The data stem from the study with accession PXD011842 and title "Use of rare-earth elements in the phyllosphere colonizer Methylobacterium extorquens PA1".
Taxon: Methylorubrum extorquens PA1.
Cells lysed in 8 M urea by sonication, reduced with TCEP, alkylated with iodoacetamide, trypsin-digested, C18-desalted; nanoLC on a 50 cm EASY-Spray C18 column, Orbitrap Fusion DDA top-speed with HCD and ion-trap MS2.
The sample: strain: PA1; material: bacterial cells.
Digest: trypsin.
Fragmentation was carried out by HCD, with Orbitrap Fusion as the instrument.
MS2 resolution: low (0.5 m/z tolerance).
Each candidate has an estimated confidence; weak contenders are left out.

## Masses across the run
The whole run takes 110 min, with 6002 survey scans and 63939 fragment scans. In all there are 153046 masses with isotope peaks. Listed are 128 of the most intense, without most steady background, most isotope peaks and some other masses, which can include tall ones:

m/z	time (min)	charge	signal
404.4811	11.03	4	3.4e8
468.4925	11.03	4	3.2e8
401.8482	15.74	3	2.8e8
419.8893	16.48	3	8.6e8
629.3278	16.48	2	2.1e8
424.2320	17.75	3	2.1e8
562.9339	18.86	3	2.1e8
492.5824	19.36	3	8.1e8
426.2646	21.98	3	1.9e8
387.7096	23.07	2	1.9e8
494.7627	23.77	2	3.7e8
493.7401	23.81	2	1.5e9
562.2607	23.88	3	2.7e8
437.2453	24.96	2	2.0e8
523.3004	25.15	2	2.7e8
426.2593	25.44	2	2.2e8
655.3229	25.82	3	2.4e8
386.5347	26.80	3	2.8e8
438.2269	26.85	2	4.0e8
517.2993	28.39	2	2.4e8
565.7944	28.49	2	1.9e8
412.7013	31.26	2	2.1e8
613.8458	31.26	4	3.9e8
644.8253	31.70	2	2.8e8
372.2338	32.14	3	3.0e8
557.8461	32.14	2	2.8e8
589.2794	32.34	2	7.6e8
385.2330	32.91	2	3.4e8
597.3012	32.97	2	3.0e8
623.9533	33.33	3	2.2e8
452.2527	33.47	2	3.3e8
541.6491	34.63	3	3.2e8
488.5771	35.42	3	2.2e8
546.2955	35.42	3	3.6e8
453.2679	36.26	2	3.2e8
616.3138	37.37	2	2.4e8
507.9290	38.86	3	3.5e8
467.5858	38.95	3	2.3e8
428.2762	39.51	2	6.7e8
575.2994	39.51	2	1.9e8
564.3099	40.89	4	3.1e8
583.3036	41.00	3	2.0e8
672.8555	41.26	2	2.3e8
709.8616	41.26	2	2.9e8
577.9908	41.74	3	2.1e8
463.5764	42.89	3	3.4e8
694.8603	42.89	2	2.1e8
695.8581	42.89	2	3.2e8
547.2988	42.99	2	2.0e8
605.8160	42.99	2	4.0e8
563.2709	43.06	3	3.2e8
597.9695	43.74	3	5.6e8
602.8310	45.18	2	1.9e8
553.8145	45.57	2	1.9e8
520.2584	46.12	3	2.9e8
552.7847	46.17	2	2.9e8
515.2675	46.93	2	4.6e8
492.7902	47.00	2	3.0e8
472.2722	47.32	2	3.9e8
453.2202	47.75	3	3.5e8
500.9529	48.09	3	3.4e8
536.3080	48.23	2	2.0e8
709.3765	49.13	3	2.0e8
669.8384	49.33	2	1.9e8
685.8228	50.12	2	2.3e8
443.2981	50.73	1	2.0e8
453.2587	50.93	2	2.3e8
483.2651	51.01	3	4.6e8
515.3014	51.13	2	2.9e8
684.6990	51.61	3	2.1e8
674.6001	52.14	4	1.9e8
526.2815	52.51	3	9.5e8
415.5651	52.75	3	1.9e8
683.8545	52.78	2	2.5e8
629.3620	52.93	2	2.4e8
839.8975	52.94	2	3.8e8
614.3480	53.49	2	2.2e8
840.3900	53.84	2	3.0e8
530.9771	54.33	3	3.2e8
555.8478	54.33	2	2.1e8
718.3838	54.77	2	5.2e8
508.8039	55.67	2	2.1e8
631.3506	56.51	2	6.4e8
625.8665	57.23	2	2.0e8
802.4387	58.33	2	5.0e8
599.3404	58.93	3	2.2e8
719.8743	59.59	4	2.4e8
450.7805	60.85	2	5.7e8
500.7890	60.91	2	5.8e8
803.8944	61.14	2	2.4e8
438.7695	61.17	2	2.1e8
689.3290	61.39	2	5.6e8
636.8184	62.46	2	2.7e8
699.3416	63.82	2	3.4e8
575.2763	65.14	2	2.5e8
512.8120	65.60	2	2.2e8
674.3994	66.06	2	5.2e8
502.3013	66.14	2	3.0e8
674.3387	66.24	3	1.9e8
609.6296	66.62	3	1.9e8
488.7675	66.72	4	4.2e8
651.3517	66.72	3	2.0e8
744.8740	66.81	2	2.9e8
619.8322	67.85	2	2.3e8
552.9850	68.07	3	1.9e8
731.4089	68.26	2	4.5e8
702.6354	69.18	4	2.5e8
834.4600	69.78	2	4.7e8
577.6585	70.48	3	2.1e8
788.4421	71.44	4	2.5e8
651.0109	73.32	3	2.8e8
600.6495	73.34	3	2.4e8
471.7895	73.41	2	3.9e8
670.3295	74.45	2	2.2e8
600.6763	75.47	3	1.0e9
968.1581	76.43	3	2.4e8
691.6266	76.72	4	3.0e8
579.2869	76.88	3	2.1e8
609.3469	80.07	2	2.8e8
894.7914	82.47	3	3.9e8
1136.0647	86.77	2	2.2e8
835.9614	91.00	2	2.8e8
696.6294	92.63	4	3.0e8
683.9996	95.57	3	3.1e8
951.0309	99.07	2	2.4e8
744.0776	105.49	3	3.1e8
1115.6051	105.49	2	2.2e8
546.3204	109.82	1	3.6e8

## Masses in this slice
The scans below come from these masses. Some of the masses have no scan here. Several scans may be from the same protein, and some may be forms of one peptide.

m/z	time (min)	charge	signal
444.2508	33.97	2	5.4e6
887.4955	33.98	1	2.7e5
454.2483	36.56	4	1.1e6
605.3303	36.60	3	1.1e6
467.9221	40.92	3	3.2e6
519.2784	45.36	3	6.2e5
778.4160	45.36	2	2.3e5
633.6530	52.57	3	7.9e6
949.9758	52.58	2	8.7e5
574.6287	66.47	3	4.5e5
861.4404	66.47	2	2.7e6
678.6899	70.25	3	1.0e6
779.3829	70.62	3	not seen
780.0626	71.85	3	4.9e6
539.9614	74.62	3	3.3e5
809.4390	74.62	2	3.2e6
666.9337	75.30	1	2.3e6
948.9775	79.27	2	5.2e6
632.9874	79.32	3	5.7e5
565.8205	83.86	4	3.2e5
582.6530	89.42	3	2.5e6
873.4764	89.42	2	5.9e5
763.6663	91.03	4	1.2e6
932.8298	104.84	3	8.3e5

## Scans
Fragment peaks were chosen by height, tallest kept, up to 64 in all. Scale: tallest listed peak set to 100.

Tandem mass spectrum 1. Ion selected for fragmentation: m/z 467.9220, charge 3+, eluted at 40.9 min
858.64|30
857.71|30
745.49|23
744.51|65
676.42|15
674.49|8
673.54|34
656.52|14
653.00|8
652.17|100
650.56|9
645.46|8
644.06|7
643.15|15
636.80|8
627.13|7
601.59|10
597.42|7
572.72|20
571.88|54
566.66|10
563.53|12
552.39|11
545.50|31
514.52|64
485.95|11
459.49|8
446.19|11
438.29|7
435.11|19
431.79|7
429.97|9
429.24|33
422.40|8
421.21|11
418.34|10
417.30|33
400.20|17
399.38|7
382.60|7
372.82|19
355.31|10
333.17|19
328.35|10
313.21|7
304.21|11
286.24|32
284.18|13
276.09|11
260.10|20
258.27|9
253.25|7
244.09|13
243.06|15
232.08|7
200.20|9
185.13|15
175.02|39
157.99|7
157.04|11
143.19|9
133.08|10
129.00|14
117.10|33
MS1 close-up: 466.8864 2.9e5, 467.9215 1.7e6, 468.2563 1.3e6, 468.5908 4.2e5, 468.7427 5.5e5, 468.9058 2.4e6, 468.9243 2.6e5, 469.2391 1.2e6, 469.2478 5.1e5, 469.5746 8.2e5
First choice: VC[Carbamidomethyl]DGLLAQKIER (almost certain)
Fragment ions:
858.64|30 = n/a
857.71|30 = y7
745.49|23 = y6 13C
744.51|65 = y6
676.42|15 = n/a
674.49|8 = y5 13C
673.54|34 = y5
656.52|14 = y5-NH3
653.00|8 = n/a
652.17|100 = y11²⁺
650.56|9 = n/a
645.46|8 = n/a
644.06|7 = n/a
643.15|15 = n/a
636.80|8 = n/a
627.13|7 = n/a
601.59|10 = n/a
597.42|7 = n/a
572.72|20 = n/a
571.88|54 = y10²⁺
566.66|10 = n/a
563.53|12 = n/a
552.39|11 = n/a
545.50|31 = y4
514.52|64 = y9²⁺
485.95|11 = y8²⁺
459.49|8 = n/a
446.19|11 = n/a
438.29|7 = n/a
435.11|19 = n/a
431.79|7 = n/a
429.97|9 = n/a
429.24|33 = b8²⁺ or y7²⁺
422.40|8 = n/a
421.21|11 = n/a
418.34|10 = y3 13C
417.30|33 = y3
400.20|17 = n/a
399.38|7 = y3-H2O
382.60|7 = n/a
372.82|19 = y6²⁺
355.31|10 = n/a
333.17|19 = n/a
328.35|10 = n/a
313.21|7 = n/a
304.21|11 = y2
286.24|32 = n/a
284.18|13 = n/a
276.09|11 = n/a
260.10|20 = b2
258.27|9 = n/a
253.25|7 = n/a
244.09|13 = n/a
243.06|15 = n/a
232.08|7 = n/a
200.20|9 = n/a
185.13|15 = n/a
175.02|39 = y1
157.99|7 = n/a
157.04|11 = n/a
143.19|9 = n/a
133.08|10 = n/a
129.00|14 = n/a
117.10|33 = n/a

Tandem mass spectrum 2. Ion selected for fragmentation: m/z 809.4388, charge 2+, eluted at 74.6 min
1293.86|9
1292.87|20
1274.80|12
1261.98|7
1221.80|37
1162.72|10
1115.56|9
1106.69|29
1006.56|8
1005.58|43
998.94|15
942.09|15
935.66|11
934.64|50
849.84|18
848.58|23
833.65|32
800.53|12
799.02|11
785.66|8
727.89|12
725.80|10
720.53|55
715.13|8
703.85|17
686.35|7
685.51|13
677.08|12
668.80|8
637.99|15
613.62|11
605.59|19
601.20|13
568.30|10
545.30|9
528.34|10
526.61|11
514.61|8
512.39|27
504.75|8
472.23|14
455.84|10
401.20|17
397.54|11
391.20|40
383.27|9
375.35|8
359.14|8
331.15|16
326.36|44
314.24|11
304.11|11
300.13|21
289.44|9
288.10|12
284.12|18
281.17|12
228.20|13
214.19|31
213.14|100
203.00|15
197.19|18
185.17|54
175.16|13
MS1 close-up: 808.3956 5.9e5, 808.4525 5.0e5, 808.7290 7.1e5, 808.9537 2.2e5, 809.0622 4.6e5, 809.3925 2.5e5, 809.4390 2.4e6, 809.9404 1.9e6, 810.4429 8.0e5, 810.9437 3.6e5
First choice: LVLADTATLDTLSER (almost certain)
Fragment ions:
1293.86|9 = y12 13C
1292.87|20 = y12
1274.80|12 = y12-H2O
1261.98|7 = n/a
1221.80|37 = y11
1162.72|10 = n/a
1115.56|9 = n/a
1106.69|29 = y10
1006.56|8 = y9 13C
1005.58|43 = y9
998.94|15 = n/a
942.09|15 = n/a
935.66|11 = y8 13C
934.64|50 = y8
849.84|18 = n/a
848.58|23 = n/a
833.65|32 = y7
800.53|12 = precursor-H2O²⁺
799.02|11 = n/a
785.66|8 = b8
727.89|12 = n/a
725.80|10 = n/a
720.53|55 = y6
715.13|8 = n/a
703.85|17 = n/a
686.35|7 = n/a
685.51|13 = n/a
677.08|12 = n/a
668.80|8 = n/a
637.99|15 = n/a
613.62|11 = b6
605.59|19 = y5
601.20|13 = n/a
568.30|10 = n/a
545.30|9 = n/a
528.34|10 = n/a
526.61|11 = n/a
514.61|8 = n/a
512.39|27 = b5
504.75|8 = n/a
472.23|14 = n/a
455.84|10 = n/a
401.20|17 = n/a
397.54|11 = b4
391.20|40 = y3
383.27|9 = n/a
375.35|8 = n/a
359.14|8 = n/a
331.15|16 = n/a
326.36|44 = b3
314.24|11 = n/a
304.11|11 = y2
300.13|21 = n/a
289.44|9 = n/a
288.10|12 = n/a
284.12|18 = n/a
281.17|12 = n/a
228.20|13 = n/a
214.19|31 = n/a
213.14|100 = b2
203.00|15 = n/a
197.19|18 = n/a
185.17|54 = a2
175.16|13 = y1

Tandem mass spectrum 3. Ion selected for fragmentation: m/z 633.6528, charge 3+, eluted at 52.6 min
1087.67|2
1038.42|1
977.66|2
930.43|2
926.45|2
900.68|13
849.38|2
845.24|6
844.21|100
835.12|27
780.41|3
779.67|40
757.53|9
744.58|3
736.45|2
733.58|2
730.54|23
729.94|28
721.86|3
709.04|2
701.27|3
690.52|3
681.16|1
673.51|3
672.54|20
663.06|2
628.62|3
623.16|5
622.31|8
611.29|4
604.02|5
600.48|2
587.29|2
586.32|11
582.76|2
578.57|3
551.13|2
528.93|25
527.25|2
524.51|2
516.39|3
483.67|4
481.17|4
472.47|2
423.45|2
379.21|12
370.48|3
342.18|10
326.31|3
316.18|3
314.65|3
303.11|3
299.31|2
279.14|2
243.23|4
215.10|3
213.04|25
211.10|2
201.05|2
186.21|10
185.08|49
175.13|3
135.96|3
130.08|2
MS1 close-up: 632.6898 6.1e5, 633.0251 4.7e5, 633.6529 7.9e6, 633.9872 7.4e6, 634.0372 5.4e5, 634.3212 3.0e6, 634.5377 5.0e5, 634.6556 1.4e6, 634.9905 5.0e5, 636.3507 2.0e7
First choice: VLEVDTADLADEPARER (almost certain)
Fragment ions:
1087.67|2 = n/a
1038.42|1 = n/a
977.66|2 = n/a
930.43|2 = n/a
926.45|2 = n/a
900.68|13 = y16²⁺
849.38|2 = n/a
845.24|6 = n/a
844.21|100 = y15²⁺
835.12|27 = y15-H2O²⁺
780.41|3 = n/a
779.67|40 = y14²⁺
757.53|9 = y6
744.58|3 = n/a
736.45|2 = n/a
733.58|2 = n/a
730.54|23 = n/a
729.94|28 = y13²⁺
721.86|3 = n/a
709.04|2 = n/a
701.27|3 = n/a
690.52|3 = n/a
681.16|1 = n/a
673.51|3 = n/a
672.54|20 = y12²⁺
663.06|2 = n/a
628.62|3 = n/a
623.16|5 = n/a
622.31|8 = y11²⁺
611.29|4 = y5-NH3
604.02|5 = n/a
600.48|2 = n/a
587.29|2 = n/a
586.32|11 = y10²⁺
582.76|2 = n/a
578.57|3 = n/a
551.13|2 = n/a
528.93|25 = y9²⁺
527.25|2 = n/a
524.51|2 = n/a
516.39|3 = n/a
483.67|4 = n/a
481.17|4 = n/a
472.47|2 = y8²⁺
423.45|2 = n/a
379.21|12 = y6²⁺
370.48|3 = n/a
342.18|10 = b3
326.31|3 = n/a
316.18|3 = n/a
314.65|3 = y5²⁺
303.11|3 = n/a
299.31|2 = n/a
279.14|2 = n/a
243.23|4 = n/a
215.10|3 = n/a
213.04|25 = b2
211.10|2 = n/a
201.05|2 = n/a
186.21|10 = n/a
185.08|49 = a2
175.13|3 = y1
135.96|3 = n/a
130.08|2 = n/a

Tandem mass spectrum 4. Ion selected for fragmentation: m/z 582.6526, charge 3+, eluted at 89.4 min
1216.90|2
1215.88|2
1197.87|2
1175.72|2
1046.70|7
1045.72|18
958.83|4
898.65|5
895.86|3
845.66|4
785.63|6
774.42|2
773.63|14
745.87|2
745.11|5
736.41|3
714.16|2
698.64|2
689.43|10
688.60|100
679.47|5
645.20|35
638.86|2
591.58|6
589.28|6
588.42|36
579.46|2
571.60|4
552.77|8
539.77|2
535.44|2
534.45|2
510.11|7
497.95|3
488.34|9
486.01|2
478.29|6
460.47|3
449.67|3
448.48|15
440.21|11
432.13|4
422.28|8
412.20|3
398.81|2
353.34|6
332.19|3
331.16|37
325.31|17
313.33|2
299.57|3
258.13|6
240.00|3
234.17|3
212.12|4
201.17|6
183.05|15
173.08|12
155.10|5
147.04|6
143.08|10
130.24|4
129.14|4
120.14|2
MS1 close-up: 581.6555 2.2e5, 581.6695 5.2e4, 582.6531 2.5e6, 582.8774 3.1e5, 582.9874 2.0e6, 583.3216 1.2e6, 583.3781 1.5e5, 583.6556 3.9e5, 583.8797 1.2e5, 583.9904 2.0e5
First choice: EAGLSLAELRDLFPSK (almost certain)
Fragment ions:
1216.90|2 = n/a
1215.88|2 = n/a
1197.87|2 = n/a
1175.72|2 = y10
1046.70|7 = n/a
1045.72|18 = n/a
958.83|4 = n/a
898.65|5 = n/a
895.86|3 = n/a
845.66|4 = n/a
785.63|6 = n/a
774.42|2 = n/a
773.63|14 = y14²⁺
745.87|2 = n/a
745.11|5 = y13²⁺
736.41|3 = n/a
714.16|2 = n/a
698.64|2 = n/a
689.43|10 = n/a
688.60|100 = y12²⁺
679.47|5 = n/a
645.20|35 = y11²⁺
638.86|2 = n/a
591.58|6 = n/a
589.28|6 = n/a
588.42|36 = y10²⁺
579.46|2 = n/a
571.60|4 = n/a
552.77|8 = y9²⁺
539.77|2 = n/a
535.44|2 = n/a
534.45|2 = n/a
510.11|7 = n/a
497.95|3 = n/a
488.34|9 = y8²⁺
486.01|2 = n/a
478.29|6 = y4
460.47|3 = n/a
449.67|3 = n/a
448.48|15 = n/a
440.21|11 = b5-H2O
432.13|4 = n/a
422.28|8 = n/a
412.20|3 = n/a
398.81|2 = n/a
353.34|6 = n/a
332.19|3 = n/a
331.16|37 = y3
325.31|17 = n/a
313.33|2 = n/a
299.57|3 = n/a
258.13|6 = b3
240.00|3 = n/a
234.17|3 = y2
212.12|4 = n/a
201.17|6 = b2
183.05|15 = b2-H2O
173.08|12 = a2
155.10|5 = n/a
147.04|6 = y1
143.08|10 = n/a
130.24|4 = n/a
129.14|4 = y1-H2O
120.14|2 = Imm-F

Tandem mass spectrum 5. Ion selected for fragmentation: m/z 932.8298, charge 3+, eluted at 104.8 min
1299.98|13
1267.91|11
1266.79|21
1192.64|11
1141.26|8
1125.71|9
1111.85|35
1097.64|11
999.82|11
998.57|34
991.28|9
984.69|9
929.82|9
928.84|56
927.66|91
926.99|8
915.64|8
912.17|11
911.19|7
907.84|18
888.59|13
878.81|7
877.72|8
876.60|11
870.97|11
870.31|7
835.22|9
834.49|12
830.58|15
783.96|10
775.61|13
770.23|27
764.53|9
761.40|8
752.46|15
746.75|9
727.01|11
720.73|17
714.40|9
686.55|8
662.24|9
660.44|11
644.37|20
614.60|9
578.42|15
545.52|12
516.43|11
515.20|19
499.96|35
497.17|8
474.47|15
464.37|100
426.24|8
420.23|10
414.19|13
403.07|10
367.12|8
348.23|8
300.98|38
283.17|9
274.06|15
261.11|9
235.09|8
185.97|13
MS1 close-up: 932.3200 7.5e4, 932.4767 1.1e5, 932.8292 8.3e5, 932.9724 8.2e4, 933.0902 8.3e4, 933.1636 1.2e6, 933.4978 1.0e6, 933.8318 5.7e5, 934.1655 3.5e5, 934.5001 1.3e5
First choice: DGQLTFILAHGIGQSFIAPGIDAAEVR (almost certain)
Fragment ions:
1299.98|13 = n/a
1267.91|11 = b12 13C
1266.79|21 = b12
1192.64|11 = n/a
1141.26|8 = n/a
1125.71|9 = a11
1111.85|35 = y11
1097.64|11 = n/a
999.82|11 = n/a
998.57|34 = y10
991.28|9 = n/a
984.69|9 = n/a
929.82|9 = n/a
928.84|56 = y9 13C
927.66|91 = y9
926.99|8 = n/a
915.64|8 = n/a
912.17|11 = n/a
911.19|7 = n/a
907.84|18 = n/a
888.59|13 = b8
878.81|7 = n/a
877.72|8 = n/a
876.60|11 = n/a
870.97|11 = n/a
870.31|7 = n/a
835.22|9 = n/a
834.49|12 = b16-H2O²⁺
830.58|15 = y8
783.96|10 = n/a
775.61|13 = b7
770.23|27 = b15²⁺
764.53|9 = n/a
761.40|8 = n/a
752.46|15 = n/a
746.75|9 = n/a
727.01|11 = n/a
720.73|17 = n/a
714.40|9 = n/a
686.55|8 = n/a
662.24|9 = b6 or b13²⁺
660.44|11 = y6
644.37|20 = b6-H2O
614.60|9 = n/a
578.42|15 = n/a
545.52|12 = y5
516.43|11 = n/a
515.20|19 = b5
499.96|35 = y10²⁺
497.17|8 = b5-H2O
474.47|15 = y4
464.37|100 = y9²⁺
426.24|8 = n/a
420.23|10 = n/a
414.19|13 = b4
403.07|10 = n/a
367.12|8 = n/a
348.23|8 = n/a
300.98|38 = b3
283.17|9 = b3-H2O
274.06|15 = y2
261.11|9 = n/a
235.09|8 = n/a
185.97|13 = n/a

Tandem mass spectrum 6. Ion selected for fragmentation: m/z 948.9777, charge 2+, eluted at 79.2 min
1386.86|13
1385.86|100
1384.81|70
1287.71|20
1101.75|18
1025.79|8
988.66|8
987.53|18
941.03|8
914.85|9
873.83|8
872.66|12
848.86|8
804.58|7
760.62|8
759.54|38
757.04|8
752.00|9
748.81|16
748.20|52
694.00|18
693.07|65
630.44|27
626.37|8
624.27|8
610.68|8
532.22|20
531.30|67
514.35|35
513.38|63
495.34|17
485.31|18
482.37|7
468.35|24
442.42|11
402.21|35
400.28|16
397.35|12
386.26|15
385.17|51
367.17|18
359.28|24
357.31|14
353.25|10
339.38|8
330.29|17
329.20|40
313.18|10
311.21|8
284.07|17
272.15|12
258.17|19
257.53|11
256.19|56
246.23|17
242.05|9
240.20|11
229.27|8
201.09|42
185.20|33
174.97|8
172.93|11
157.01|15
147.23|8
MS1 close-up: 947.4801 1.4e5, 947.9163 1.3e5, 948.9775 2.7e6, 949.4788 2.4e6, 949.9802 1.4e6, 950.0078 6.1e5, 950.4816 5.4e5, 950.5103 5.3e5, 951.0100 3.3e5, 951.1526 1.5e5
First choice: LAAEQPWNDIEVGDIAR (almost certain)
Fragment ions:
1386.86|13 = n/a
1385.86|100 = n/a
1384.81|70 = y12
1287.71|20 = y11
1101.75|18 = y10
1025.79|8 = n/a
988.66|8 = y9 13C
987.53|18 = y9
941.03|8 = n/a
914.85|9 = n/a
873.83|8 = y8 13C
872.66|12 = y8
848.86|8 = n/a
804.58|7 = n/a
760.62|8 = y7 13C
759.54|38 = y7
757.04|8 = y13²⁺
752.00|9 = n/a
748.81|16 = n/a
748.20|52 = n/a
694.00|18 = n/a
693.07|65 = y12²⁺
630.44|27 = y6
626.37|8 = n/a
624.27|8 = n/a
610.68|8 = n/a
532.22|20 = y5 13C
531.30|67 = y5
514.35|35 = n/a
513.38|63 = b5
495.34|17 = b5-H2O
485.31|18 = a5
482.37|7 = n/a
468.35|24 = n/a
442.42|11 = n/a
402.21|35 = n/a
400.28|16 = n/a
397.35|12 = n/a
386.26|15 = b4 13C
385.17|51 = b4
367.17|18 = b4-H2O
359.28|24 = y3
357.31|14 = a4
353.25|10 = n/a
339.38|8 = n/a
330.29|17 = n/a
329.20|40 = n/a
313.18|10 = n/a
311.21|8 = n/a
284.07|17 = n/a
272.15|12 = n/a
258.17|19 = n/a
257.53|11 = n/a
256.19|56 = b3
246.23|17 = y2
242.05|9 = n/a
240.20|11 = n/a
229.27|8 = y2-NH3
201.09|42 = n/a
185.20|33 = b2
174.97|8 = n/a
172.93|11 = n/a
157.01|15 = n/a
147.23|8 = n/a

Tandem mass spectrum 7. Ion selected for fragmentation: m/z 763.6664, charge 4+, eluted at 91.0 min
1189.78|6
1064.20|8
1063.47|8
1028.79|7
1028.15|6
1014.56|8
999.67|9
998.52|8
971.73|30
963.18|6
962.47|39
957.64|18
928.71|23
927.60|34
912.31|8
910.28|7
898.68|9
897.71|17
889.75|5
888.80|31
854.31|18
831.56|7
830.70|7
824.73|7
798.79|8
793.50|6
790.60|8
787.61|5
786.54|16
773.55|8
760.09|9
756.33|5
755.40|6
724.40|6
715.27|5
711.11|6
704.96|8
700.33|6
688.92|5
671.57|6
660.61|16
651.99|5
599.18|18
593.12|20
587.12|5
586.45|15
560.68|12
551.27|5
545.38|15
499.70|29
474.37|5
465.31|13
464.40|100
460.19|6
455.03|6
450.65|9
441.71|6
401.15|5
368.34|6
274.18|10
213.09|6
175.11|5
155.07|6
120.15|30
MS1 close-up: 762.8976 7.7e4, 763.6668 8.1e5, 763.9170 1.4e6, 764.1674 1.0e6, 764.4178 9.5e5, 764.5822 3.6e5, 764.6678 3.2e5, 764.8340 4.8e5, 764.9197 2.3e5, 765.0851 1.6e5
Relative to scan 5, this peptide measures about 255.17 Da heavier. Recurring here: that scan's y2, y4, y5, y6, y9, y9²⁺, y10 and y10²⁺. Moved by the same mass, divided by the ion's charge: that scan's b15²⁺ to 897.71 (b17²⁺ here).
First choice: VRDGQLTFILAHGIGQSFIAPGIDAAEVR (highly likely)
Fragment ions:
1189.78|6 = n/a
1064.20|8 = n/a
1063.47|8 = n/a
1028.79|7 = n/a
1028.15|6 = n/a
1014.56|8 = n/a
999.67|9 = n/a
998.52|8 = y10
971.73|30 = n/a
963.18|6 = n/a
962.47|39 = b18-H2O²⁺ or b18-NH3²⁺
957.64|18 = n/a
928.71|23 = y9 13C
927.60|34 = y9
912.31|8 = n/a
910.28|7 = n/a
898.68|9 = n/a
897.71|17 = b17²⁺
889.75|5 = n/a
888.80|31 = b17-H2O²⁺ or y26-H2O³⁺
854.31|18 = b16²⁺
831.56|7 = n/a
830.70|7 = n/a
824.73|7 = n/a
798.79|8 = n/a
793.50|6 = n/a
790.60|8 = n/a
787.61|5 = n/a
786.54|16 = n/a
773.55|8 = y7
760.09|9 = n/a
756.33|5 = n/a
755.40|6 = n/a
724.40|6 = n/a
715.27|5 = n/a
711.11|6 = n/a
704.96|8 = b13²⁺
700.33|6 = n/a
688.92|5 = n/a
671.57|6 = n/a
660.61|16 = y6
651.99|5 = n/a
599.18|18 = n/a
593.12|20 = n/a
587.12|5 = n/a
586.45|15 = n/a
560.68|12 = n/a
551.27|5 = n/a
545.38|15 = y5
499.70|29 = y10²⁺
474.37|5 = y4
465.31|13 = n/a
464.40|100 = y9²⁺
460.19|6 = n/a
455.03|6 = n/a
450.65|9 = n/a
441.71|6 = n/a
401.15|5 = n/a
368.34|6 = n/a
274.18|10 = y2
213.09|6 = n/a
175.11|5 = y1
155.07|6 = n/a
120.15|30 = Imm-F

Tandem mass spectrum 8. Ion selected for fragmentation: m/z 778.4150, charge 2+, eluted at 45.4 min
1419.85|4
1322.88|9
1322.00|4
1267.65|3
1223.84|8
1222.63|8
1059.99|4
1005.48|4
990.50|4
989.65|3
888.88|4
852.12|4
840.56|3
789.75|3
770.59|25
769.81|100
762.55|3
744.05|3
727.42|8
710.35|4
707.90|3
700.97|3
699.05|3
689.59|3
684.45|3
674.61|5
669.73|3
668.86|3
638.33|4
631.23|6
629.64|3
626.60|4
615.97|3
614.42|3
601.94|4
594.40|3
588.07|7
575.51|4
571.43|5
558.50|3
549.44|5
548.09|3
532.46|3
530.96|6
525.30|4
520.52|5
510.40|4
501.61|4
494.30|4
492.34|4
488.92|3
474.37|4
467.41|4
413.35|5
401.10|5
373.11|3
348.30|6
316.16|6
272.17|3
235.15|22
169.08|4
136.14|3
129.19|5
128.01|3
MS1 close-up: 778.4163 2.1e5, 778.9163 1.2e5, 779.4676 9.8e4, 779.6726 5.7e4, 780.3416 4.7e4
First choice: HPVYAQADVTVLSR (almost certain)
Fragment ions:
1419.85|4 = n/a
1322.88|9 = n/a
1322.00|4 = y12
1267.65|3 = n/a
1223.84|8 = n/a
1222.63|8 = y11
1059.99|4 = n/a
1005.48|4 = n/a
990.50|4 = n/a
989.65|3 = n/a
888.88|4 = n/a
852.12|4 = n/a
840.56|3 = n/a
789.75|3 = n/a
770.59|25 = n/a
769.81|100 = precursor-H2O²⁺
762.55|3 = n/a
744.05|3 = n/a
727.42|8 = n/a
710.35|4 = n/a
707.90|3 = n/a
700.97|3 = n/a
699.05|3 = n/a
689.59|3 = n/a
684.45|3 = n/a
674.61|5 = y6
669.73|3 = n/a
668.86|3 = n/a
638.33|4 = n/a
631.23|6 = n/a
629.64|3 = n/a
626.60|4 = n/a
615.97|3 = n/a
614.42|3 = n/a
601.94|4 = n/a
594.40|3 = n/a
588.07|7 = n/a
575.51|4 = y5
571.43|5 = n/a
558.50|3 = y5-NH3
549.44|5 = n/a
548.09|3 = n/a
532.46|3 = n/a
530.96|6 = n/a
525.30|4 = n/a
520.52|5 = n/a
510.40|4 = n/a
501.61|4 = n/a
494.30|4 = n/a
492.34|4 = n/a
488.92|3 = n/a
474.37|4 = y4
467.41|4 = n/a
413.35|5 = n/a
401.10|5 = n/a
373.11|3 = n/a
348.30|6 = n/a
316.16|6 = b3-H2O
272.17|3 = n/a
235.15|22 = b2
169.08|4 = n/a
136.14|3 = Imm-Y
129.19|5 = n/a
128.01|3 = n/a

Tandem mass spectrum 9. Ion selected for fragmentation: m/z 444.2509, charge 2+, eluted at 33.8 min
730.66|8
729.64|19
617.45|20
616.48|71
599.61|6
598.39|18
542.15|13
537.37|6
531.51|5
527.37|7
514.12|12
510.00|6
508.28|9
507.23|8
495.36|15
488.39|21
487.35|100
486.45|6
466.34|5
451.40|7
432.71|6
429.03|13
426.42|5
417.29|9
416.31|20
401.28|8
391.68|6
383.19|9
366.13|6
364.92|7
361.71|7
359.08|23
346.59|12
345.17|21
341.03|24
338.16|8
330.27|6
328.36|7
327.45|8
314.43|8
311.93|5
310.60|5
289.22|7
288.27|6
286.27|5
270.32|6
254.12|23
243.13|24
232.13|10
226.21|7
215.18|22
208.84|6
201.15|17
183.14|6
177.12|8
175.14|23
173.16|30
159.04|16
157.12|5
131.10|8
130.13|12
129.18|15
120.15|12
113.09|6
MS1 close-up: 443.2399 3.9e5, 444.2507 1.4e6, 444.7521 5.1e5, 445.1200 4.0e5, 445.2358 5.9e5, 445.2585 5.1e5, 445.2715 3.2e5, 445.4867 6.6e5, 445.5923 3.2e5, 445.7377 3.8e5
First choice: ASLEAAGLR (almost certain)
Fragment ions:
730.66|8 = y7 13C
729.64|19 = y7
617.45|20 = y6 13C
616.48|71 = y6
599.61|6 = n/a
598.39|18 = y6-H2O
542.15|13 = n/a
537.37|6 = n/a
531.51|5 = n/a
527.37|7 = n/a
514.12|12 = n/a
510.00|6 = n/a
508.28|9 = n/a
507.23|8 = n/a
495.36|15 = n/a
488.39|21 = y5 13C
487.35|100 = y5
486.45|6 = n/a
466.34|5 = n/a
451.40|7 = n/a
432.71|6 = n/a
429.03|13 = n/a
426.42|5 = n/a
417.29|9 = n/a
416.31|20 = y4
401.28|8 = b4
391.68|6 = n/a
383.19|9 = b4-H2O
366.13|6 = n/a
364.92|7 = n/a
361.71|7 = n/a
359.08|23 = n/a
346.59|12 = n/a
345.17|21 = y3
341.03|24 = n/a
338.16|8 = n/a
330.27|6 = n/a
328.36|7 = n/a
327.45|8 = n/a
314.43|8 = n/a
311.93|5 = n/a
310.60|5 = n/a
289.22|7 = n/a
288.27|6 = y2
286.27|5 = n/a
270.32|6 = y2-H2O
254.12|23 = b3-H2O
243.13|24 = n/a
232.13|10 = n/a
226.21|7 = n/a
215.18|22 = n/a
208.84|6 = n/a
201.15|17 = n/a
183.14|6 = n/a
177.12|8 = n/a
175.14|23 = y1
173.16|30 = n/a
159.04|16 = b2
157.12|5 = y1-H2O
131.10|8 = n/a
130.13|12 = n/a
129.18|15 = n/a
120.15|12 = n/a
113.09|6 = n/a

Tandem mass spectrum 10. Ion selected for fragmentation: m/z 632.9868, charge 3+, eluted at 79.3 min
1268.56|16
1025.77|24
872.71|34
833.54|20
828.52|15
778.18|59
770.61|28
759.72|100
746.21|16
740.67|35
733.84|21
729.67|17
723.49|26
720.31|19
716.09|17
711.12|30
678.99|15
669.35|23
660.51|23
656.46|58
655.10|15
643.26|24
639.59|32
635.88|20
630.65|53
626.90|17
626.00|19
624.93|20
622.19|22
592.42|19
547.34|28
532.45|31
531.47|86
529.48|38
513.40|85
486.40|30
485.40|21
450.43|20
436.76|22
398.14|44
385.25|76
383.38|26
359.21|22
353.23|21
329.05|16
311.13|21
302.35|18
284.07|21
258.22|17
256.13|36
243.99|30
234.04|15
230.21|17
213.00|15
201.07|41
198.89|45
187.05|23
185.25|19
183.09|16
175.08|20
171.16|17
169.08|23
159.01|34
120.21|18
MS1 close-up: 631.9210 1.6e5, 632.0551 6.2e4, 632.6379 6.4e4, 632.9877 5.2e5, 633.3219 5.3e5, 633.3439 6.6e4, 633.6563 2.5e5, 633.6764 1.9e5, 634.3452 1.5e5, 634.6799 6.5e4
The same neutral mass as scan 6, at another charge and at about the same time. Shared peaks include scan 6's b2, b3, b4, y3, y5, y6, y7 and y8.
First choice: LAAEQPWNDIEVGDIAR (almost certain)
Fragment ions:
1268.56|16 = n/a
1025.77|24 = b9
872.71|34 = y8
833.54|20 = n/a
828.52|15 = n/a
778.18|59 = n/a
770.61|28 = n/a
759.72|100 = y7
746.21|16 = n/a
740.67|35 = n/a
733.84|21 = n/a
729.67|17 = n/a
723.49|26 = n/a
720.31|19 = n/a
716.09|17 = n/a
711.12|30 = n/a
678.99|15 = n/a
669.35|23 = n/a
660.51|23 = n/a
656.46|58 = n/a
655.10|15 = n/a
643.26|24 = n/a
639.59|32 = n/a
635.88|20 = n/a
630.65|53 = y6
626.90|17 = n/a
626.00|19 = n/a
624.93|20 = n/a
622.19|22 = n/a
592.42|19 = b6-H2O
547.34|28 = n/a
532.45|31 = y5 13C
531.47|86 = y5
529.48|38 = n/a
513.40|85 = b5 or b9²⁺
486.40|30 = n/a
485.40|21 = a5 or y9-H2O²⁺
450.43|20 = n/a
436.76|22 = y8²⁺
398.14|44 = n/a
385.25|76 = b4
383.38|26 = n/a
359.21|22 = y3
353.23|21 = n/a
329.05|16 = n/a
311.13|21 = n/a
302.35|18 = n/a
284.07|21 = n/a
258.22|17 = n/a
256.13|36 = b3
243.99|30 = n/a
234.04|15 = n/a
230.21|17 = n/a
213.00|15 = n/a
201.07|41 = n/a
198.89|45 = n/a
187.05|23 = n/a
185.25|19 = b2
183.09|16 = n/a
175.08|20 = y1
171.16|17 = n/a
169.08|23 = n/a
159.01|34 = Imm-W
120.21|18 = n/a

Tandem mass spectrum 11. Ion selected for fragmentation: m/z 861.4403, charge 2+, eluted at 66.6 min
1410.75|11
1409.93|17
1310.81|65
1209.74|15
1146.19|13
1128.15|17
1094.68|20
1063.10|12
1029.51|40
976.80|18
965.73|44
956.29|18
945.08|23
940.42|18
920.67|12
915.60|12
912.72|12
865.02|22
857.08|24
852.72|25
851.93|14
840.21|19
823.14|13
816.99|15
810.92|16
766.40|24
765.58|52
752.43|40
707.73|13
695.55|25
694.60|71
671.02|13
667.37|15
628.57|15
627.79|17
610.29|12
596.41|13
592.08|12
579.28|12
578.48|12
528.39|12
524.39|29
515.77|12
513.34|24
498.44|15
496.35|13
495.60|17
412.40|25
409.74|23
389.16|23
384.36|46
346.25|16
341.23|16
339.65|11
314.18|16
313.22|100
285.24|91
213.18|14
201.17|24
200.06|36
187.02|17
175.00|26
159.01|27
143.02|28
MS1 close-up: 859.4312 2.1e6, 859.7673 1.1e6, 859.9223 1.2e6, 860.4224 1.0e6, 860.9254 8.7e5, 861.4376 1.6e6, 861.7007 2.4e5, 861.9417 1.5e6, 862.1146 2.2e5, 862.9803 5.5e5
First choice: AAGIVTDETVAGLYGER (almost certain)
Fragment ions:
1410.75|11 = y13 13C
1409.93|17 = y13
1310.81|65 = y12
1209.74|15 = y11
1146.19|13 = n/a
1128.15|17 = n/a
1094.68|20 = y10
1063.10|12 = n/a
1029.51|40 = n/a
976.80|18 = n/a
965.73|44 = y9
956.29|18 = n/a
945.08|23 = n/a
940.42|18 = n/a
920.67|12 = n/a
915.60|12 = n/a
912.72|12 = n/a
865.02|22 = n/a
857.08|24 = n/a
852.72|25 = precursor-H2O²⁺
851.93|14 = n/a
840.21|19 = n/a
823.14|13 = n/a
816.99|15 = n/a
810.92|16 = n/a
766.40|24 = y7 13C
765.58|52 = y7
752.43|40 = n/a
707.73|13 = n/a
695.55|25 = y6 13C
694.60|71 = y6
671.02|13 = n/a
667.37|15 = n/a
628.57|15 = n/a
627.79|17 = n/a
610.29|12 = n/a
596.41|13 = n/a
592.08|12 = n/a
579.28|12 = n/a
578.48|12 = n/a
528.39|12 = n/a
524.39|29 = y4
515.77|12 = n/a
513.34|24 = b6
498.44|15 = n/a
496.35|13 = n/a
495.60|17 = b6-H2O
412.40|25 = b5
409.74|23 = n/a
389.16|23 = n/a
384.36|46 = a5
346.25|16 = n/a
341.23|16 = n/a
339.65|11 = n/a
314.18|16 = n/a
313.22|100 = b4
285.24|91 = a4
213.18|14 = n/a
201.17|24 = n/a
200.06|36 = b3
187.02|17 = n/a
175.00|26 = n/a
159.01|27 = n/a
143.02|28 = b2

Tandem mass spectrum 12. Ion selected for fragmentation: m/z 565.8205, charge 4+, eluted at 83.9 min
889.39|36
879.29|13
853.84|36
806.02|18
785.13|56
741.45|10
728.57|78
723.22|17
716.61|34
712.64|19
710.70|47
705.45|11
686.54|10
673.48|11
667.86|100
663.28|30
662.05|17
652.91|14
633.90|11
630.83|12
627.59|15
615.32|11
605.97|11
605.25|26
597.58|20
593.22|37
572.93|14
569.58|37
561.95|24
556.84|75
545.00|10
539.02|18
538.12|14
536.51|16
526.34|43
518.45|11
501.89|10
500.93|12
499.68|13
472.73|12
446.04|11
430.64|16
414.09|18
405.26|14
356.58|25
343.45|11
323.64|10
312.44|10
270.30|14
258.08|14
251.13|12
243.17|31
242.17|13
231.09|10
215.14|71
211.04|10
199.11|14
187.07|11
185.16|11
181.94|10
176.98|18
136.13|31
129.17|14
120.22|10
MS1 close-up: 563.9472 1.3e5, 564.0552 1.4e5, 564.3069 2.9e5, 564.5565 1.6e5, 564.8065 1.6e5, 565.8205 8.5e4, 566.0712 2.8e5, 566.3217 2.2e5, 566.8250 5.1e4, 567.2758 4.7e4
First choice: LEQLAHLMDSAILLPGINRR (almost certain)
Fragment ions:
889.39|36 = y16²⁺
879.29|13 = n/a
853.84|36 = y15²⁺
806.02|18 = n/a
785.13|56 = y14²⁺
741.45|10 = n/a
728.57|78 = y13²⁺
723.22|17 = n/a
716.61|34 = y19³⁺
712.64|19 = n/a
710.70|47 = n/a
705.45|11 = n/a
686.54|10 = n/a
673.48|11 = n/a
667.86|100 = n/a
663.28|30 = y12²⁺
662.05|17 = b12²⁺
652.91|14 = n/a
633.90|11 = n/a
630.83|12 = n/a
627.59|15 = n/a
615.32|11 = y5
605.97|11 = n/a
605.25|26 = b11²⁺ or y11²⁺
597.58|20 = n/a
593.22|37 = y16³⁺
572.93|14 = n/a
569.58|37 = y15³⁺ or b10²⁺
561.95|24 = y10²⁺
556.84|75 = n/a
545.00|10 = n/a
539.02|18 = n/a
538.12|14 = n/a
536.51|16 = n/a
526.34|43 = b9²⁺ or y9²⁺
518.45|11 = n/a
501.89|10 = n/a
500.93|12 = n/a
499.68|13 = n/a
472.73|12 = n/a
446.04|11 = n/a
430.64|16 = n/a
414.09|18 = n/a
405.26|14 = n/a
356.58|25 = n/a
343.45|11 = n/a
323.64|10 = n/a
312.44|10 = n/a
270.30|14 = n/a
258.08|14 = n/a
251.13|12 = n/a
243.17|31 = b2
242.17|13 = n/a
231.09|10 = n/a
215.14|71 = a2
211.04|10 = n/a
199.11|14 = n/a
187.07|11 = n/a
185.16|11 = n/a
181.94|10 = n/a
176.98|18 = n/a
136.13|31 = n/a
129.17|14 = n/a
120.22|10 = n/a

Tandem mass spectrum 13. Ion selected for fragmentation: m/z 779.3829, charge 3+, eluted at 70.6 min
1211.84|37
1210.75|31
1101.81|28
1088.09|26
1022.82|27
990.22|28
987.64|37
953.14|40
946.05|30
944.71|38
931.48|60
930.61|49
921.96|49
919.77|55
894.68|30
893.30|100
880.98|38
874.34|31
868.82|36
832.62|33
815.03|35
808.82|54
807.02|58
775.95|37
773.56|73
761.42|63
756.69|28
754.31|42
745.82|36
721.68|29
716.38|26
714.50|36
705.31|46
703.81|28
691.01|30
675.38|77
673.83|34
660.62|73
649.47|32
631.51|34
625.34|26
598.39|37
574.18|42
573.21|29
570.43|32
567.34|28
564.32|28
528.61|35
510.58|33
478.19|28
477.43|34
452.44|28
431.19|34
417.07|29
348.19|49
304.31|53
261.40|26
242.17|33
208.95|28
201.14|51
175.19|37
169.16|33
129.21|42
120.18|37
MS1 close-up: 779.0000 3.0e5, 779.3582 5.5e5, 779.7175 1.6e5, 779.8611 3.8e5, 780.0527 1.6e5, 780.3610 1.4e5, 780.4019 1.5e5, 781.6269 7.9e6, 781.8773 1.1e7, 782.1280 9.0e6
First choice: unknown

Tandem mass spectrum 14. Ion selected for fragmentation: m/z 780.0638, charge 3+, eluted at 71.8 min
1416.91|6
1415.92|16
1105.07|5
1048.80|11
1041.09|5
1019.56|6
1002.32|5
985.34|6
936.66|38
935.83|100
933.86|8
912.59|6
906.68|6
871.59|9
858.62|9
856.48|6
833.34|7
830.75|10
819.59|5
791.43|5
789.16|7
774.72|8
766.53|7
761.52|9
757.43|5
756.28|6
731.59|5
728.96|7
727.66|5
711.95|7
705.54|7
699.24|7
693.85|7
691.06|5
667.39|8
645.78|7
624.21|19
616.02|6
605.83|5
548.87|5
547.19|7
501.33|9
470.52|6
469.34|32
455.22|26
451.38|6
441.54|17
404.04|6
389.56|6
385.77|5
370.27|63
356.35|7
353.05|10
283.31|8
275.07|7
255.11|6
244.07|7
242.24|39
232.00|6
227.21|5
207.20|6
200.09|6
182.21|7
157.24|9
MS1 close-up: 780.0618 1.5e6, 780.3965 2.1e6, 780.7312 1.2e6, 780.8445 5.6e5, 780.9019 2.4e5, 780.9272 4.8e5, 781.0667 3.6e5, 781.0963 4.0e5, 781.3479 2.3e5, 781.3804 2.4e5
First choice: LQQVPGGAGDPDALLDAMAQDKK (highly likely)
Fragment ions:
1416.91|6 = y13 13C
1415.92|16 = y13
1105.07|5 = n/a
1048.80|11 = y21²⁺
1041.09|5 = n/a
1019.56|6 = y9
1002.32|5 = n/a
985.34|6 = y20²⁺
936.66|38 = n/a
935.83|100 = y19²⁺
933.86|8 = n/a
912.59|6 = n/a
906.68|6 = n/a
871.59|9 = n/a
858.62|9 = y17²⁺
856.48|6 = n/a
833.34|7 = n/a
830.75|10 = n/a
819.59|5 = n/a
791.43|5 = n/a
789.16|7 = n/a
774.72|8 = b16²⁺
766.53|7 = n/a
761.52|9 = n/a
757.43|5 = n/a
756.28|6 = n/a
731.59|5 = n/a
728.96|7 = n/a
727.66|5 = n/a
711.95|7 = n/a
705.54|7 = n/a
699.24|7 = n/a
693.85|7 = n/a
691.06|5 = n/a
667.39|8 = n/a
645.78|7 = n/a
624.21|19 = y19³⁺
616.02|6 = n/a
605.83|5 = n/a
548.87|5 = n/a
547.19|7 = n/a
501.33|9 = y4-NH3
470.52|6 = b4 13C
469.34|32 = b4
455.22|26 = n/a
451.38|6 = b4-H2O
441.54|17 = n/a
404.04|6 = n/a
389.56|6 = n/a
385.77|5 = n/a
370.27|63 = b3
356.35|7 = n/a
353.05|10 = b3-NH3
283.31|8 = n/a
275.07|7 = n/a
255.11|6 = n/a
244.07|7 = n/a
242.24|39 = b2
232.00|6 = n/a
227.21|5 = n/a
207.20|6 = n/a
200.09|6 = n/a
182.21|7 = n/a
157.24|9 = n/a

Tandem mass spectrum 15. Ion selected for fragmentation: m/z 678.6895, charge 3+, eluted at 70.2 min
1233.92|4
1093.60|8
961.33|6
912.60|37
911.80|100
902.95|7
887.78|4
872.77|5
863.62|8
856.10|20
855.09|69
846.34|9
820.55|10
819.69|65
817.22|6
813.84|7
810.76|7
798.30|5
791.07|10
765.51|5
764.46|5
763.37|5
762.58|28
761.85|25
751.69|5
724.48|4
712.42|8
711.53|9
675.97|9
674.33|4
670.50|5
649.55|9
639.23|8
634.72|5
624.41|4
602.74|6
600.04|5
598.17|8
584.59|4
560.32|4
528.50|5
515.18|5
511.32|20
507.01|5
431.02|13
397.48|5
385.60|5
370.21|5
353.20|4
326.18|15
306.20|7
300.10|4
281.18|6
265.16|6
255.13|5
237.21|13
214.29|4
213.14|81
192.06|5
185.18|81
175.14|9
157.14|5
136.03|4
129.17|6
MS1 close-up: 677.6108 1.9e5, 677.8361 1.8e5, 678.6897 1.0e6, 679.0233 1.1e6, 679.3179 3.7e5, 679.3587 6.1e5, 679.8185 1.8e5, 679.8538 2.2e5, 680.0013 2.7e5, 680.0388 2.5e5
Relative to scan 2, the neutral mass is about 416.18 Da heavier. Shared peaks include scan 2's b2, b3 and y1.
First choice: LVLADTATLDTLSEREMR (almost certain)
Fragment ions:
1233.92|4 = n/a
1093.60|8 = n/a
961.33|6 = n/a
912.60|37 = n/a
911.80|100 = y16²⁺
902.95|7 = n/a
887.78|4 = n/a
872.77|5 = n/a
863.62|8 = n/a
856.10|20 = n/a
855.09|69 = y15²⁺
846.34|9 = y15-NH3²⁺ or y15-H2O²⁺
820.55|10 = n/a
819.69|65 = y14²⁺
817.22|6 = n/a
813.84|7 = n/a
810.76|7 = n/a
798.30|5 = n/a
791.07|10 = n/a
765.51|5 = n/a
764.46|5 = n/a
763.37|5 = n/a
762.58|28 = n/a
761.85|25 = y13²⁺
751.69|5 = n/a
724.48|4 = n/a
712.42|8 = n/a
711.53|9 = y12²⁺
675.97|9 = y11²⁺
674.33|4 = n/a
670.50|5 = n/a
649.55|9 = n/a
639.23|8 = n/a
634.72|5 = n/a
624.41|4 = n/a
602.74|6 = n/a
600.04|5 = n/a
598.17|8 = n/a
584.59|4 = n/a
560.32|4 = n/a
528.50|5 = n/a
515.18|5 = n/a
511.32|20 = y8²⁺
507.01|5 = n/a
431.02|13 = n/a
397.48|5 = n/a
385.60|5 = n/a
370.21|5 = n/a
353.20|4 = n/a
326.18|15 = b3
306.20|7 = y2
300.10|4 = n/a
281.18|6 = n/a
265.16|6 = n/a
255.13|5 = n/a
237.21|13 = n/a
214.29|4 = n/a
213.14|81 = b2
192.06|5 = n/a
185.18|81 = a2
175.14|9 = y1
157.14|5 = y1-H2O
136.03|4 = n/a
129.17|6 = n/a

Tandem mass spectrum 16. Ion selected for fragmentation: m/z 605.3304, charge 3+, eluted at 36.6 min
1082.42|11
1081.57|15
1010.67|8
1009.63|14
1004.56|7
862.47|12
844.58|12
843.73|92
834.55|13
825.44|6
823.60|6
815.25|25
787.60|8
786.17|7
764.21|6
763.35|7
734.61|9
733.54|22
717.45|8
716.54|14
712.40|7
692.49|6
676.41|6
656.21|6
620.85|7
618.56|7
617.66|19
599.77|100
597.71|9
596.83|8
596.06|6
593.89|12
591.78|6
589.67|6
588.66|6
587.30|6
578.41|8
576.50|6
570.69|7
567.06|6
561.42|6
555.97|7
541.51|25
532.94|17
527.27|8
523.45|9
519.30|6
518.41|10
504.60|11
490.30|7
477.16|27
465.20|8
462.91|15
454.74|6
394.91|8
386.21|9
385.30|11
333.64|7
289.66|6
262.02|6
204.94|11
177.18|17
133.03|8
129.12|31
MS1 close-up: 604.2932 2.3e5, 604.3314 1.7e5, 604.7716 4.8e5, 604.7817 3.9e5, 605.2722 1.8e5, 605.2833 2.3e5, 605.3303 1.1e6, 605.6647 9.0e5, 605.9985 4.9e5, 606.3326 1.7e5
First choice: KGALRPSEIEGTATRLD (almost certain)
Fragment ions:
1082.42|11 = b10 13C
1081.57|15 = b10
1010.67|8 = n/a
1009.63|14 = n/a
1004.56|7 = n/a
862.47|12 = y8
844.58|12 = n/a
843.73|92 = y16²⁺
834.55|13 = y16-H2O²⁺
825.44|6 = n/a
823.60|6 = n/a
815.25|25 = y15²⁺
787.60|8 = n/a
786.17|7 = n/a
764.21|6 = n/a
763.35|7 = n/a
734.61|9 = y7 13C
733.54|22 = y7
717.45|8 = n/a
716.54|14 = n/a
712.40|7 = n/a
692.49|6 = b7-H2O
676.41|6 = y6
656.21|6 = b13²⁺
620.85|7 = n/a
618.56|7 = n/a
617.66|19 = n/a
599.77|100 = precursor-H2O³⁺
597.71|9 = n/a
596.83|8 = n/a
596.06|6 = n/a
593.89|12 = n/a
591.78|6 = n/a
589.67|6 = n/a
588.66|6 = n/a
587.30|6 = n/a
578.41|8 = n/a
576.50|6 = n/a
570.69|7 = n/a
567.06|6 = n/a
561.42|6 = n/a
555.97|7 = n/a
541.51|25 = b10²⁺
532.94|17 = n/a
527.27|8 = n/a
523.45|9 = b15³⁺
519.30|6 = n/a
518.41|10 = n/a
504.60|11 = y4
490.30|7 = n/a
477.16|27 = b9²⁺
465.20|8 = n/a
462.91|15 = n/a
454.74|6 = n/a
394.91|8 = n/a
386.21|9 = n/a
385.30|11 = y3-H2O
333.64|7 = n/a
289.66|6 = n/a
262.02|6 = n/a
204.94|11 = n/a
177.18|17 = n/a
133.03|8 = n/a
129.12|31 = b3²⁺

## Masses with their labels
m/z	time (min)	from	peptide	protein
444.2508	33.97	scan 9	ASLEAAGLR	aroK
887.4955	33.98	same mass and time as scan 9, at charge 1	ASLEAAGLR	aroK
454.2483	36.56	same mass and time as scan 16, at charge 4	KGALRPSEIEGTATRLD	DUF4112 domain-containing protein (A0A2N9ARK6)
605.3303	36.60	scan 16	KGALRPSEIEGTATRLD	DUF4112 domain-containing protein (A0A2N9ARK6)
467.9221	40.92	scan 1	VC[Carbamidomethyl]DGLLAQKIER	aroK
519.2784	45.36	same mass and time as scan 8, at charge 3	HPVYAQADVTVLSR	aroK
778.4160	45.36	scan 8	HPVYAQADVTVLSR	aroK
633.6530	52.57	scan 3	VLEVDTADLADEPARER	Putative transcriptional regulator, TetR family (A0A1P8QQF8)
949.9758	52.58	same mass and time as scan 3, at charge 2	VLEVDTADLADEPARER	Putative transcriptional regulator, TetR family (A0A1P8QQF8)
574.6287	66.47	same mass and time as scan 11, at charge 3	AAGIVTDETVAGLYGER	aroK
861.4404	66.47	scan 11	AAGIVTDETVAGLYGER	aroK
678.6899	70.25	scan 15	LVLADTATLDTLSEREMR	aroK
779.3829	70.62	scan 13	no label	-
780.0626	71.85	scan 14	LQQVPGGAGDPDALLDAMAQDKK	aroK
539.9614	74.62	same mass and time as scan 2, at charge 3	LVLADTATLDTLSER	aroK
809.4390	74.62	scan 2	LVLADTATLDTLSER	aroK
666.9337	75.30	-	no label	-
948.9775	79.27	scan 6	LAAEQPWNDIEVGDIAR	Putative transcriptional regulator, TetR family (A0A1P8QQF8)
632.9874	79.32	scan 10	LAAEQPWNDIEVGDIAR	Putative transcriptional regulator, TetR family (A0A1P8QQF8)
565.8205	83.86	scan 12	LEQLAHLMDSAILLPGINRR	DUF4112 domain-containing protein (A0A2N9ARK6)
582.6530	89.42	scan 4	EAGLSLAELRDLFPSK	Putative transcriptional regulator, TetR family (A0A1P8QQF8)
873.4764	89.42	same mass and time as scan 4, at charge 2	EAGLSLAELRDLFPSK	Putative transcriptional regulator, TetR family (A0A1P8QQF8)
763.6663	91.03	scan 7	VRDGQLTFILAHGIGQSFIAPGIDAAEVR	aroK
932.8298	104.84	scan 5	DGQLTFILAHGIGQSFIAPGIDAAEVR	aroK

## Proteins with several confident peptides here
- Scans 1, 2, 5, 7, 8, 9, 11, 14 and 15: 9 peptides of Multifunctional fusion protein (aroK, B7KVX0, Methylorubrum extorquens). These scans cover residues 161-174, 248-264, 267-275, 296-307, 374-391 and 519-570 of its 579 residues.
- Scans 3, 4, 6 and 10: 3 peptides of Putative transcriptional regulator, TetR family (KEC54_21235, A0A1P8QQF8, Methylorubrum extorquens). These scans cover residues 44-76 and 91-107 of its 257 residues.
- Scans 12 and 16: 2 peptides of DUF4112 domain-containing protein (TK0001_3376, A0A2N9ARK6, Methylorubrum extorquens). These scans cover residues 56-75 and 158-174 of its 174 residues.